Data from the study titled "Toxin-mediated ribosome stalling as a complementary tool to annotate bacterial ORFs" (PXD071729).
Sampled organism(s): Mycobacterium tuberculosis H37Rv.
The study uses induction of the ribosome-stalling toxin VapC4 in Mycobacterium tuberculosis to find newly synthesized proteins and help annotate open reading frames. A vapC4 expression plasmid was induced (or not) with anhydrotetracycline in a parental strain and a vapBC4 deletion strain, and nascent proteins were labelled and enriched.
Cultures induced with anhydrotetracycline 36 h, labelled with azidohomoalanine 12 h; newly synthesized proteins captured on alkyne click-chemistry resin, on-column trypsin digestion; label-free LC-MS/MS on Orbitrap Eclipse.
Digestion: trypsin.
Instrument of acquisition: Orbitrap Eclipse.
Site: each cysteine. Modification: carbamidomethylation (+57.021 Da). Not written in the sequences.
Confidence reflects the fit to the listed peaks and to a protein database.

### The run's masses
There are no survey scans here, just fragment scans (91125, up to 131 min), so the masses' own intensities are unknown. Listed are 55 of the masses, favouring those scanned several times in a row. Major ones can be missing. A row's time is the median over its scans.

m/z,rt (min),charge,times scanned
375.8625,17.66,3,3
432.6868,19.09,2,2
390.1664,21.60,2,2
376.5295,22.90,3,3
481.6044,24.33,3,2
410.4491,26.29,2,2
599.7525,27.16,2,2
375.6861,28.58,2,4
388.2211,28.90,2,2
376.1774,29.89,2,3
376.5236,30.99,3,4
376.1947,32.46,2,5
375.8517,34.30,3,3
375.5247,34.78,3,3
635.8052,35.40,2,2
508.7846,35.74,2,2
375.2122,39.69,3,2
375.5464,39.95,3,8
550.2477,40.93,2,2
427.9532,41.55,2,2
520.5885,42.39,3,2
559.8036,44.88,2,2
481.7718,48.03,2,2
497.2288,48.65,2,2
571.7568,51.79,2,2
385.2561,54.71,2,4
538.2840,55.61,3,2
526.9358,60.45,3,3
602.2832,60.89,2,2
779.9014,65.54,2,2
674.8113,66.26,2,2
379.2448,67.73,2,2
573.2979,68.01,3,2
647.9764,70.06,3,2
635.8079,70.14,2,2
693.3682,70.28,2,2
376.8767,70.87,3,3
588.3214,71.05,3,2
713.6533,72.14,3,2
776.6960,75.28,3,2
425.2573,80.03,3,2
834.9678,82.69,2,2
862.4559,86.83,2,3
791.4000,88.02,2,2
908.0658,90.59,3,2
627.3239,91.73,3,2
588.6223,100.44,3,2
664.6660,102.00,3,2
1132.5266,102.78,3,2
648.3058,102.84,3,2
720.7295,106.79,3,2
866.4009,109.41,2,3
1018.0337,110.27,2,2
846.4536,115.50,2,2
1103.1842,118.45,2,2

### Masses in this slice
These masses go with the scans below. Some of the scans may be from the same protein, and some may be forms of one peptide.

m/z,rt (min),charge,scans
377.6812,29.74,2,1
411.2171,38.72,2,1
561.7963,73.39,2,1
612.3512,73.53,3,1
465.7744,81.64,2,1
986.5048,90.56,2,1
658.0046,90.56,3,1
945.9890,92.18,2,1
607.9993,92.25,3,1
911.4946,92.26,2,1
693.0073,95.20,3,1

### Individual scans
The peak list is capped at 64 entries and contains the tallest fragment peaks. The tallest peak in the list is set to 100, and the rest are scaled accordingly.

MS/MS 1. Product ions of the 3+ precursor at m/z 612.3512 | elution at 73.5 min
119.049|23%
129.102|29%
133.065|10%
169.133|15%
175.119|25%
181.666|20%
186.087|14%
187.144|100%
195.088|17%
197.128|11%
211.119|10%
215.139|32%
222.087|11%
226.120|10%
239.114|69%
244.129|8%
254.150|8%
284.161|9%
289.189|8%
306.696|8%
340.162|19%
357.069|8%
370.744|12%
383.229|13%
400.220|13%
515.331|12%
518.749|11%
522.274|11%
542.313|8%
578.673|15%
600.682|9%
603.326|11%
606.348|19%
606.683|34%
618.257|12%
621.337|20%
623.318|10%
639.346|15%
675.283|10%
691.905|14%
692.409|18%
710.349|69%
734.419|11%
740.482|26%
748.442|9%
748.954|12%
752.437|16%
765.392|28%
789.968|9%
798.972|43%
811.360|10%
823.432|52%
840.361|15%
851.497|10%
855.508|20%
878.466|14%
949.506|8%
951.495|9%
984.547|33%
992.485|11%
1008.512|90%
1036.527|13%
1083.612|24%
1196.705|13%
Interpretation: THTLSVLVEDKPGVLAR
Match confidence: very high, 99%
Interpreted peaks:
119.049|23% <?>
129.102|29% <?>
133.065|10% <?>
169.133|15% <?>
175.119|25% <y1+>
181.666|20% <?>
186.087|14% <?>
187.144|100% <?>
195.088|17% <?>
197.128|11% <?>
211.119|10% <a2+>
215.139|32% <?>
222.087|11% <?>
226.120|10% <?>
239.114|69% <b2+>
244.129|8% <?>
254.150|8% <internal PGV>
284.161|9% <?>
289.189|8% <?>
306.696|8% <y6++>
340.162|19% <b3+>
357.069|8% <?>
370.744|12% <y7++>
383.229|13% <?>
400.220|13% <?>
515.331|12% <y5+>
518.749|11% <?>
522.274|11% <b5-H2O+>
542.313|8% <y10++>
578.673|15% <y16+++>
600.682|9% <?>
603.326|11% <b11-H2O++>
606.348|19% <prec-H2O+++>
606.683|34% <prec-NH3+++>
618.257|12% <?>
621.337|20% <b6-H2O+>
623.318|10% <?>
639.346|15% <b6+>
675.283|10% <?>
691.905|14% <y13++>
692.409|18% <y13++ 13C>
710.349|69% <?>
734.419|11% <b7-H2O+>
740.482|26% <y7+>
748.442|9% <y14++>
748.954|12% <?>
752.437|16% <b7+>
765.392|28% <?>
789.968|9% <y15-H2O++>
798.972|43% <y15++>
811.360|10% <?>
823.432|52% <?>
840.361|15% <?>
851.497|10% <b8+>
855.508|20% <y8+>
878.466|14% <?>
949.506|8% <?>
951.495|9% <?>
984.547|33% <y9+>
992.485|11% <?>
1008.512|90% <?>
1036.527|13% <?>
1083.612|24% <y10+>
1196.705|13% <y11+>
Probably co-isolated: TLGQISTEFAR (2+, m/z 611.83): b2+ 215.139, b4+ 400.220, y5+ 623.318, y6+ 710.349, y7+ 823.432, y8+ 951.495, y9+ 1008.512

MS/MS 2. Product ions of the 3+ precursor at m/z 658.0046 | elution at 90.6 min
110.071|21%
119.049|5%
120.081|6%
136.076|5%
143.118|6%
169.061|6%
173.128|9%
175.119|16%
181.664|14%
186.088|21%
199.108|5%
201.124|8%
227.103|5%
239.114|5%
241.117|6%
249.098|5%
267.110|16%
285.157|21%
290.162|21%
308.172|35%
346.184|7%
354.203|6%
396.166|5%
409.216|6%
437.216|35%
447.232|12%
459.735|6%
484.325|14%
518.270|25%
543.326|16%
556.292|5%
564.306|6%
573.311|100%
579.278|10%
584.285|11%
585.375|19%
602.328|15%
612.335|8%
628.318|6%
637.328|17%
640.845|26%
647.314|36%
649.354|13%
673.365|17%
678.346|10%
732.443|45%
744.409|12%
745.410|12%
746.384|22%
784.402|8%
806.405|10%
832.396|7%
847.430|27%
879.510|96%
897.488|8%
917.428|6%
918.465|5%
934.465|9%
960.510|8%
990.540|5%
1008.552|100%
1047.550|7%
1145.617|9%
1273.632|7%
Interpretation: ANVIDVSPESLTVEATGNR
Match confidence: very high, 99%
Interpreted peaks:
110.071|21% <?>
119.049|5% <?>
120.081|6% <?>
136.076|5% <?>
143.118|6% <?>
169.061|6% <b2-NH3+>
173.128|9% <?>
175.119|16% <y1+>
181.664|14% <?>
186.088|21% <b2+>
199.108|5% <?>
201.124|8% <?>
227.103|5% <?>
239.114|5% <?>
241.117|6% <?>
249.098|5% <?>
267.110|16% <?>
285.157|21% <b3+>
290.162|21% <?>
308.172|35% <?>
346.184|7% <y3+>
354.203|6% <?>
396.166|5% <?>
409.216|6% <?>
437.216|35% <?>
447.232|12% <y4+>
459.735|6% <?>
484.325|14% <?>
518.270|25% <y5+>
543.326|16% <?>
556.292|5% <?>
564.306|6% <?>
573.311|100% <?>
579.278|10% <?>
584.285|11% <?>
585.375|19% <?>
602.328|15% <?>
612.335|8% <b6+>
628.318|6% <y12-H2O++>
637.328|17% <y12++>
640.845|26% <?>
647.314|36% <y6+>
649.354|13% <?>
673.365|17% <?>
678.346|10% <?>
732.443|45% <?>
744.409|12% <?>
745.410|12% <?>
746.384|22% <y7+>
784.402|8% <?>
806.405|10% <?>
832.396|7% <?>
847.430|27% <y8+>
879.510|96% <?>
897.488|8% <?>
917.428|6% <?>
918.465|5% <?>
934.465|9% <?>
960.510|8% <y9+>
990.540|5% <?>
1008.552|100% <?>
1047.550|7% <y10+>
1145.617|9% <?>
1273.632|7% <y12+>
Probably co-isolated: GLHEFFTPVLR (2+, m/z 658.36): b3+ 308.172, b4+ 437.216, y4+ 484.325, b5+ 584.285, y5+ 585.375, y6+ 732.443, y7+ 879.510, y8+ 1008.552, y9+ 1145.617

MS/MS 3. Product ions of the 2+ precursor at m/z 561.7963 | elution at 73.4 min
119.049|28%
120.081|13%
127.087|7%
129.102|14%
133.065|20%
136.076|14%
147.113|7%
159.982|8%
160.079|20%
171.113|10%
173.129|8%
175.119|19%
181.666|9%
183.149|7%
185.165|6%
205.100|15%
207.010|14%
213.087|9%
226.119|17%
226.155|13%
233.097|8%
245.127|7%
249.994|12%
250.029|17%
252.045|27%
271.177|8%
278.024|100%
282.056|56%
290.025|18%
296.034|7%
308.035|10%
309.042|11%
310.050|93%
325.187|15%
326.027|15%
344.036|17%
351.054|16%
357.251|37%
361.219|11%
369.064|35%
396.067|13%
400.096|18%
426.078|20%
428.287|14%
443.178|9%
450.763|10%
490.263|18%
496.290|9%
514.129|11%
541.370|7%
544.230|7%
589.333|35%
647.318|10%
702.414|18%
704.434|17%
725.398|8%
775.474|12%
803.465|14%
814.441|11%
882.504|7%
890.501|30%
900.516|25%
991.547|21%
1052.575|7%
Interpretation: MTDAYLAPLK
Match confidence: very high, 99%
Interpreted peaks:
119.049|28% <?>
120.081|13% <?>
127.087|7% <?>
129.102|14% <y1-H2O+>
133.065|20% <?>
136.076|14% <Imm-Y>
147.113|7% <y1+>
159.982|8% <?>
160.079|20% <?>
171.113|10% <?>
173.129|8% <?>
175.119|19% <?>
181.666|9% <?>
183.149|7% <?>
185.165|6% <?>
205.100|15% <a2+>
207.010|14% <?>
213.087|9% <?>
226.119|17% <?>
226.155|13% <?>
233.097|8% <b2+>
245.127|7% <?>
249.994|12% <?>
250.029|17% <?>
252.045|27% <?>
271.177|8% <?>
278.024|100% <?>
282.056|56% <?>
290.025|18% <?>
296.034|7% <?>
308.035|10% <?>
309.042|11% <?>
310.050|93% <?>
325.187|15% <?>
326.027|15% <?>
344.036|17% <?>
351.054|16% <?>
357.251|37% <y3+>
361.219|11% <?>
369.064|35% <?>
396.067|13% <?>
400.096|18% <?>
426.078|20% <?>
428.287|14% <y4+>
443.178|9% <?>
450.763|10% <?>
490.263|18% <?>
496.290|9% <?>
514.129|11% <?>
541.370|7% <y5+>
544.230|7% <?>
589.333|35% <?>
647.318|10% <?>
702.414|18% <?>
704.434|17% <y6+>
725.398|8% <?>
775.474|12% <y7+>
803.465|14% <?>
814.441|11% <?>
882.504|7% <?>
890.501|30% <y8+>
900.516|25% <?>
991.547|21% <y9+>
1052.575|7% <?>

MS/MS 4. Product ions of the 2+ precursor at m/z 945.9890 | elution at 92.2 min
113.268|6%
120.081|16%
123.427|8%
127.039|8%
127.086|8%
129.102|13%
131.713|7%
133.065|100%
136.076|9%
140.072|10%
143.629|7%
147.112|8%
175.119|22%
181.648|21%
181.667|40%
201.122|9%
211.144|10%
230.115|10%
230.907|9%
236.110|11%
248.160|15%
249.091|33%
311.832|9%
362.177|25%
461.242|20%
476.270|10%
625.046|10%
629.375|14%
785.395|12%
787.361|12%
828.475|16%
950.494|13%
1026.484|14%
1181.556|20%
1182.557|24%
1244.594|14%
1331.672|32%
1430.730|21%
Interpretation: M(ox)TIVVSAEDTPLEQITK
Match confidence: high, 90%
Interpreted peaks:
113.268|6% <?>
120.081|16% <?>
123.427|8% <?>
127.039|8% <?>
127.086|8% <?>
129.102|13% <y1-H2O+>
131.713|7% <?>
133.065|100% <?>
136.076|9% <?>
140.072|10% <?>
143.629|7% <?>
147.112|8% <y1+>
175.119|22% <?>
181.648|21% <?>
181.667|40% <?>
201.122|9% <?>
211.144|10% <?>
230.115|10% <?>
230.907|9% <?>
236.110|11% <?>
248.160|15% <y2+>
249.091|33% <b2+>
311.832|9% <?>
362.177|25% <b3+>
461.242|20% <b4+>
476.270|10% <?>
625.046|10% <?>
629.375|14% <?>
785.395|12% <?>
787.361|12% <?>
828.475|16% <y7+>
950.494|13% <?>
1026.484|14% <?>
1181.556|20% <?>
1182.557|24% <?>
1244.594|14% <?>
1331.672|32% <y12+>
1430.730|21% <y13+>

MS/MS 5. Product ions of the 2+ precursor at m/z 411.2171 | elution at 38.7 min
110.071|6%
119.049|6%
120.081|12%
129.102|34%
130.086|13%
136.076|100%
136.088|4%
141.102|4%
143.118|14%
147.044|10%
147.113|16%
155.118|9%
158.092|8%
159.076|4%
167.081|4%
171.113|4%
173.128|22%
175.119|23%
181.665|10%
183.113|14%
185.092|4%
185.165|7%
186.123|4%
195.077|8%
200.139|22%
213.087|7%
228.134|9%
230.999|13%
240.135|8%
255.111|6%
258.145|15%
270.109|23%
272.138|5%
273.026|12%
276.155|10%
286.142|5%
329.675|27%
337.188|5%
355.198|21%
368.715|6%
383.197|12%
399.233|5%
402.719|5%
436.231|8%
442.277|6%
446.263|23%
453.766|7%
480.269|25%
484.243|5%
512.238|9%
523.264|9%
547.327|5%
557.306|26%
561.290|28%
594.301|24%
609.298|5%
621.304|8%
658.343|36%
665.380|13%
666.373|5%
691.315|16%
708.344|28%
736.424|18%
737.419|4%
Interpretation: INASFNR
Match confidence: very high, 99%
Interpreted peaks:
110.071|6% <?>
119.049|6% <?>
120.081|12% <Imm-F>
129.102|34% <?>
130.086|13% <?>
136.076|100% <?>
136.088|4% <?>
141.102|4% <?>
143.118|14% <?>
147.044|10% <?>
147.113|16% <?>
155.118|9% <?>
158.092|8% <y1-NH3+>
159.076|4% <?>
167.081|4% <?>
171.113|4% <?>
173.128|22% <?>
175.119|23% <y1+>
181.665|10% <?>
183.113|14% <?>
185.092|4% <?>
185.165|7% <?>
186.123|4% <?>
195.077|8% <?>
200.139|22% <a2+>
213.087|7% <?>
228.134|9% <b2+>
230.999|13% <?>
240.135|8% <?>
255.111|6% <?>
258.145|15% <?>
270.109|23% <?>
272.138|5% <y2-NH3+>
273.026|12% <?>
276.155|10% <?>
286.142|5% <?>
329.675|27% <?>
337.188|5% <?>
355.198|21% <?>
368.715|6% <?>
383.197|12% <?>
399.233|5% <?>
402.719|5% <?>
436.231|8% <y3+>
442.277|6% <?>
446.263|23% <?>
453.766|7% <?>
480.269|25% <?>
484.243|5% <?>
512.238|9% <?>
523.264|9% <y4+>
547.327|5% <?>
557.306|26% <?>
561.290|28% <?>
594.301|24% <y5+>
609.298|5% <?>
621.304|8% <?>
658.343|36% <?>
665.380|13% <?>
666.373|5% <?>
691.315|16% <y6-NH3+>
708.344|28% <y6+>
736.424|18% <?>
737.419|4% <?>

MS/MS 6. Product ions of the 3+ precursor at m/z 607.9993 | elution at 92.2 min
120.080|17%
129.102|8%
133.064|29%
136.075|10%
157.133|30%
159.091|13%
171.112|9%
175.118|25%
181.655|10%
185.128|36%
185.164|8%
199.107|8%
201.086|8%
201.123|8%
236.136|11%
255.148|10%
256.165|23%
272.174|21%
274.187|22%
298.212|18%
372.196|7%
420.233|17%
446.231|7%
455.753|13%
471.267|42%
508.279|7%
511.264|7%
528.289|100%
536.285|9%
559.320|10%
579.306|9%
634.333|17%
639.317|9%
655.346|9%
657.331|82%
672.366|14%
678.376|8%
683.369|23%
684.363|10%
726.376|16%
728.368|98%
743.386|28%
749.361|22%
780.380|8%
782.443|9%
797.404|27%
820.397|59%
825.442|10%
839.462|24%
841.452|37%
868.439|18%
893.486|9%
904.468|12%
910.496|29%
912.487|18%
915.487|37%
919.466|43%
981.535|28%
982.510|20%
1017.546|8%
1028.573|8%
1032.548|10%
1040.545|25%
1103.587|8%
Interpretation: LAALADQVGAALAEGPAQR
Match confidence: very high, 99%
Interpreted peaks:
120.080|17% <?>
129.102|8% <?>
133.064|29% <?>
136.075|10% <?>
157.133|30% <a2+>
159.091|13% <?>
171.112|9% <?>
175.118|25% <y1+>
181.655|10% <?>
185.128|36% <b2+>
185.164|8% <?>
199.107|8% <?>
201.086|8% <internal AE>
201.123|8% <?>
236.136|11% <y4++>
255.148|10% <?>
256.165|23% <b3+>
272.174|21% <?>
274.187|22% <?>
298.212|18% <?>
372.196|7% <?>
420.233|17% <?>
446.231|7% <?>
455.753|13% <?>
471.267|42% <y4+>
508.279|7% <?>
511.264|7% <y5-NH3+>
528.289|100% <y5+>
536.285|9% <?>
559.320|10% <?>
579.306|9% <?>
634.333|17% <y13++>
639.317|9% <y6-H2O+>
655.346|9% <?>
657.331|82% <y6+>
672.366|14% <?>
678.376|8% <?>
683.369|23% <b7+>
684.363|10% <?>
726.376|16% <?>
728.368|98% <y7+>
743.386|28% <?>
749.361|22% <?>
780.380|8% <?>
782.443|9% <b8+>
797.404|27% <?>
820.397|59% <?>
825.442|10% <?>
839.462|24% <b9+>
841.452|37% <y8+>
868.439|18% <?>
893.486|9% <?>
904.468|12% <?>
910.496|29% <b10+>
912.487|18% <y9+>
915.487|37% <?>
919.466|43% <?>
981.535|28% <b11+>
982.510|20% <?>
1017.546|8% <?>
1028.573|8% <?>
1032.548|10% <?>
1040.545|25% <y11+>
1103.587|8% <?>
Probably co-isolated: LAIVADMGSLAR (2+, m/z 608.84): b3+ 298.212, y7+ 749.361, y8+ 820.397, y9+ 919.466, y10+ 1032.548, y11+ 1103.587

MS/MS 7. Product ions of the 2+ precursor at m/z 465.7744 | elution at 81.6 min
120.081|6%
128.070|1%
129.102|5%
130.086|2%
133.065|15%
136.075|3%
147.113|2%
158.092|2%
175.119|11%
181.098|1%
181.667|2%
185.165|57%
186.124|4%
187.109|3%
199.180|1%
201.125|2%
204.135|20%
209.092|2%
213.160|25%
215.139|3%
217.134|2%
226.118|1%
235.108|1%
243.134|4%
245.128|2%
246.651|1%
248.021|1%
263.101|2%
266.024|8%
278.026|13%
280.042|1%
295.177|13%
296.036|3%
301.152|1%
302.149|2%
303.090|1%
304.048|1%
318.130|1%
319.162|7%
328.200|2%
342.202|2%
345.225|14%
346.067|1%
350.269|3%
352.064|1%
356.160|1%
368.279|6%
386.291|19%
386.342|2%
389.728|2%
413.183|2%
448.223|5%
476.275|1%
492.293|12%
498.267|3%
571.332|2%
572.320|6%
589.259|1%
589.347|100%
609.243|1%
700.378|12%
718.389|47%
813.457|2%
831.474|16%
Interpretation: VLEPFGIR
Match confidence: very high, 99%
Interpreted peaks:
120.081|6% <Imm-F>
128.070|1% <?>
129.102|5% <?>
130.086|2% <?>
133.065|15% <?>
136.075|3% <?>
147.113|2% <?>
158.092|2% <y1-NH3+>
175.119|11% <y1+>
181.098|1% <?>
181.667|2% <?>
185.165|57% <a2+>
186.124|4% <?>
187.109|3% <?>
199.180|1% <?>
201.125|2% <?>
204.135|20% <?>
209.092|2% <?>
213.160|25% <b2+>
215.139|3% <internal LE-CO>
217.134|2% <internal PF-CO>
226.118|1% <?>
235.108|1% <?>
243.134|4% <internal LE>
245.128|2% <internal PF>
246.651|1% <y4++>
248.021|1% <?>
263.101|2% <?>
266.024|8% <?>
278.026|13% <?>
280.042|1% <?>
295.177|13% <y5++>
296.036|3% <?>
301.152|1% <?>
302.149|2% <internal PFG>
303.090|1% <?>
304.048|1% <?>
318.130|1% <?>
319.162|7% <?>
328.200|2% <y3-NH3+>
342.202|2% <b3+>
345.225|14% <y3+>
346.067|1% <?>
350.269|3% <?>
352.064|1% <?>
356.160|1% <?>
368.279|6% <?>
386.291|19% <?>
386.342|2% <?>
389.728|2% <?>
413.183|2% <?>
448.223|5% <?>
476.275|1% <?>
492.293|12% <y4+>
498.267|3% <?>
571.332|2% <?>
572.320|6% <y5-NH3+>
589.259|1% <?>
589.347|100% <y5+>
609.243|1% <?>
700.378|12% <y6-H2O+>
718.389|47% <y6+>
813.457|2% <y7-H2O+>
831.474|16% <y7+>

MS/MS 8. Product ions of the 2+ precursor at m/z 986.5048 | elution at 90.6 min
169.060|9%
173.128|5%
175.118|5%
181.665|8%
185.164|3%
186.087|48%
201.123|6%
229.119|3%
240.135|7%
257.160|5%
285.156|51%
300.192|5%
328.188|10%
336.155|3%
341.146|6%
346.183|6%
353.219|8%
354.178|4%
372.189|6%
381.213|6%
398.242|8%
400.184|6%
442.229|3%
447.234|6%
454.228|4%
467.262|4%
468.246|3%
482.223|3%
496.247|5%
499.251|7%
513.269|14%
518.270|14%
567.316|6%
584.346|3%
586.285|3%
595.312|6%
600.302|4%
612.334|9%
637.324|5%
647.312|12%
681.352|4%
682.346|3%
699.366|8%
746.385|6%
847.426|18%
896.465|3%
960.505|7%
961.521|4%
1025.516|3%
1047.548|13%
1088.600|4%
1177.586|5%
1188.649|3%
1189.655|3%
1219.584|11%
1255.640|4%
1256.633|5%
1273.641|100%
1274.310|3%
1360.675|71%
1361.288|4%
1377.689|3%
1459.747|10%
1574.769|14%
Same neutral mass as scan 2, at another charge and at about the same time. The peaks in common include that scan's y5+, y6+, y7+, y8+, y9+, y10+, y12+ and y12++.
Interpretation: ANVIDVSPESLTVEATGNR
Match confidence: very high, 99%
Interpreted peaks:
169.060|9% <b2-NH3+>
173.128|5% <internal SL-CO>
175.118|5% <y1+>
181.665|8% <?>
185.164|3% <?>
186.087|48% <b2+>
201.123|6% <internal SL>
229.119|3% <internal ID>
240.135|7% <?>
257.160|5% <a3+>
285.156|51% <b3+>
300.192|5% <?>
328.188|10% <internal VID>
336.155|3% <?>
341.146|6% <?>
346.183|6% <y3+>
353.219|8% <?>
354.178|4% <?>
372.189|6% <?>
381.213|6% <b4-NH3+>
398.242|8% <b4+>
400.184|6% <?>
442.229|3% <internal NVID>
447.234|6% <y4+>
454.228|4% <?>
467.262|4% <?>
468.246|3% <?>
482.223|3% <?>
496.247|5% <b5-NH3+>
499.251|7% <?>
513.269|14% <b5+>
518.270|14% <y5+>
567.316|6% <?>
584.346|3% <a6+>
586.285|3% <?>
595.312|6% <b6-NH3+>
600.302|4% <?>
612.334|9% <b6+>
637.324|5% <y12++>
647.312|12% <y6+>
681.352|4% <b7-H2O+>
682.346|3% <b7-NH3+>
699.366|8% <b7+>
746.385|6% <y7+>
847.426|18% <y8+>
896.465|3% <?>
960.505|7% <y9+>
961.521|4% <?>
1025.516|3% <?>
1047.548|13% <y10+>
1088.600|4% <?>
1177.586|5% <?>
1188.649|3% <?>
1189.655|3% <?>
1219.584|11% <?>
1255.640|4% <y12-H2O+>
1256.633|5% <y12-NH3+>
1273.641|100% <y12+>
1274.310|3% <?>
1360.675|71% <y13+>
1361.288|4% <?>
1377.689|3% <?>
1459.747|10% <y14+>
1574.769|14% <y15+>

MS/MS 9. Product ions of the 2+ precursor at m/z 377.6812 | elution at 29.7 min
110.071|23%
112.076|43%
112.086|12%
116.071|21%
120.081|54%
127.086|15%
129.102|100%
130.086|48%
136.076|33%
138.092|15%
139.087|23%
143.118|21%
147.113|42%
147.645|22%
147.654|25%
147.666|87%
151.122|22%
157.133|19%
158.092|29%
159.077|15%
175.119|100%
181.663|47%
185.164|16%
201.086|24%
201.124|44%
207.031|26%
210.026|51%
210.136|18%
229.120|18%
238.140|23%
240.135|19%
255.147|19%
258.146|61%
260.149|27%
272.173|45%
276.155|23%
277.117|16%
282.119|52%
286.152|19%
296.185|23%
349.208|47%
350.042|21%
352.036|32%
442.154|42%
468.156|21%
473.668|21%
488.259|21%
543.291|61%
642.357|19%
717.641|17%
Interpretation: none found

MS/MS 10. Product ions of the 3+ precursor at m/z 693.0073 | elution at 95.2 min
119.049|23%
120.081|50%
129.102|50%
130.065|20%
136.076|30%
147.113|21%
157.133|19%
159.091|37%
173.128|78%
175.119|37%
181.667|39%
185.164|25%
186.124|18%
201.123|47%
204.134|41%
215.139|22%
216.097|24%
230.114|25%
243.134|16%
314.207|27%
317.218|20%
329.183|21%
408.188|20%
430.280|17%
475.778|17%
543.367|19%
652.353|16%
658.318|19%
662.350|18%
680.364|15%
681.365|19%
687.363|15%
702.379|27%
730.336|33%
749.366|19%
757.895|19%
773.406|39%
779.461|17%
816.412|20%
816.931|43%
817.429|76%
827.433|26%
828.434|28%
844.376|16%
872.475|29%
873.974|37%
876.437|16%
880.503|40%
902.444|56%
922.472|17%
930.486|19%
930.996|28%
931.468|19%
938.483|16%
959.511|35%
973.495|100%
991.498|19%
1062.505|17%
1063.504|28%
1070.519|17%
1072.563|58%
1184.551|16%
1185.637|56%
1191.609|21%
Interpretation: ARDDTVADSWSDDVIAIAR as its M+1 isotope
Match confidence: high, 85%
Interpreted peaks:
119.049|23% <?>
120.081|50% <?>
129.102|50% <?>
130.065|20% <?>
136.076|30% <?>
147.113|21% <?>
157.133|19% <?>
159.091|37% <Imm-W>
173.128|78% <?>
175.119|37% <y1+>
181.667|39% <?>
185.164|25% <?>
186.124|18% <?>
201.123|47% <?>
204.134|41% <?>
215.139|22% <?>
216.097|24% <?>
230.114|25% <?>
243.134|16% <?>
314.207|27% <?>
317.218|20% <?>
329.183|21% <?>
408.188|20% <?>
430.280|17% <y4+>
475.778|17% <?>
543.367|19% <y5+>
652.353|16% <?>
658.318|19% <b6+>
662.350|18% <?>
680.364|15% <?>
681.365|19% <?>
687.363|15% <?>
702.379|27% <?>
730.336|33% <?>
749.366|19% <?>
757.895|19% <?>
773.406|39% <?>
779.461|17% <?>
816.412|20% <?>
816.931|43% <?>
817.429|76% <?>
827.433|26% <?>
828.434|28% <?>
844.376|16% <b8+>
872.475|29% <y8+>
873.974|37% <?>
876.437|16% <?>
880.503|40% <?>
902.444|56% <?>
922.472|17% <?>
930.486|19% <?>
930.996|28% <?>
931.468|19% <?>
938.483|16% <?>
959.511|35% <y9+>
973.495|100% <?>
991.498|19% <?>
1062.505|17% <?>
1063.504|28% <?>
1070.519|17% <?>
1072.563|58% <?>
1184.551|16% <?>
1185.637|56% <?>
1191.609|21% <?>

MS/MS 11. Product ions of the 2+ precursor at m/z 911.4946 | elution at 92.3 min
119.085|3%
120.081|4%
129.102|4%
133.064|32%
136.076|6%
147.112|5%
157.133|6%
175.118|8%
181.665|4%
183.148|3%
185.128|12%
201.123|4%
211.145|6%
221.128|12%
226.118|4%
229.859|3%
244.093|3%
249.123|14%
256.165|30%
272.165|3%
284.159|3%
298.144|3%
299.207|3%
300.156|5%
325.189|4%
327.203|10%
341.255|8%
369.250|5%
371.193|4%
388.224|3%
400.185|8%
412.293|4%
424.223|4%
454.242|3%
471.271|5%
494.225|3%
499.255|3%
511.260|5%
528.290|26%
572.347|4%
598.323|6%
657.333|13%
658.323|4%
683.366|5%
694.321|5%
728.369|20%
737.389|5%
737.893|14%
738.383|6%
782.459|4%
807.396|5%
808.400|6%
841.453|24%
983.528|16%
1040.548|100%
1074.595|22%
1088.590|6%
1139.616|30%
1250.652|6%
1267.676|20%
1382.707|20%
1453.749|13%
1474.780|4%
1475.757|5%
The same neutral mass as scan 6, in a different charge state and at about the same time. Recurring here: that scan's b7+, y1+, y4+, y5+, y6+, y7+, y8+ and y11+.
Interpretation: LAALADQVGAALAEGPAQR
Match confidence: very high, 99%
Interpreted peaks:
119.085|3% <?>
120.081|4% <?>
129.102|4% <?>
133.064|32% <?>
136.076|6% <?>
147.112|5% <?>
157.133|6% <a2+>
175.118|8% <y1+>
181.665|4% <?>
183.148|3% <?>
185.128|12% <b2+>
201.123|4% <?>
211.145|6% <?>
221.128|12% <?>
226.118|4% <internal GPA>
229.859|3% <?>
244.093|3% <internal DQ>
249.123|14% <?>
256.165|30% <b3+>
272.165|3% <?>
284.159|3% <?>
298.144|3% <?>
299.207|3% <?>
300.156|5% <internal LAD>
325.189|4% <?>
327.203|10% <internal AALA>
341.255|8% <a4+>
369.250|5% <b4+>
371.193|4% <internal ALAD>
388.224|3% <?>
400.185|8% <internal DQVG>
412.293|4% <?>
424.223|4% <?>
454.242|3% <y4-NH3+>
471.271|5% <y4+>
494.225|3% <?>
499.255|3% <?>
511.260|5% <y5-NH3+>
528.290|26% <y5+>
572.347|4% <?>
598.323|6% <?>
657.333|13% <y6+>
658.323|4% <?>
683.366|5% <b7+>
694.321|5% <?>
728.369|20% <y7+>
737.389|5% <?>
737.893|14% <?>
738.383|6% <?>
782.459|4% <?>
807.396|5% <?>
808.400|6% <?>
841.453|24% <y8+>
983.528|16% <y10+>
1040.548|100% <y11+>
1074.595|22% <?>
1088.590|6% <?>
1139.616|30% <y12+>
1250.652|6% <y13-NH3+>
1267.676|20% <y13+>
1382.707|20% <y14+>
1453.749|13% <y15+>
1474.780|4% <?>
1475.757|5% <?>

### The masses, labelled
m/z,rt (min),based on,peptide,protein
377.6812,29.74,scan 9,not assigned,-
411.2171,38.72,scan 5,INASFNR,Rv3835
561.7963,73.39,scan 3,MTDAYLAPLK,Rv3835
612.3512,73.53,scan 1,THTLSVLVEDKPGVLAR,ilvH
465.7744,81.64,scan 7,VLEPFGIR,ilvH
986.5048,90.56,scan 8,ANVIDVSPESLTVEATGNR,ilvH
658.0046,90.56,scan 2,ANVIDVSPESLTVEATGNR,ilvH
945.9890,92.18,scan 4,M(ox)TIVVSAEDTPLEQITK,ilvH
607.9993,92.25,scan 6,LAALADQVGAALAEGPAQR,murE
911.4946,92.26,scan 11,LAALADQVGAALAEGPAQR,murE
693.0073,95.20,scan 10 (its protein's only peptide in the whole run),ARDDTVADSWSDDVIAIAR as its M+1 isotope,Rv1816 (rests on one peptide)

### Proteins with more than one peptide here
- Scans 1, 2, 4, 7 and 8: 4 peptides of Putative acetolactate synthase small subunit (ilvH, P9WKJ3). These scans cover residues 5-21, 49-65, 113-131 and 140-147 of its 168 residues.
- Scans 3 and 5: 2 peptides of Uncharacterized membrane protein Rv3835 (Rv3835, P9WKW5). These scans cover residues 88-94 and 286-295 of its 449 residues.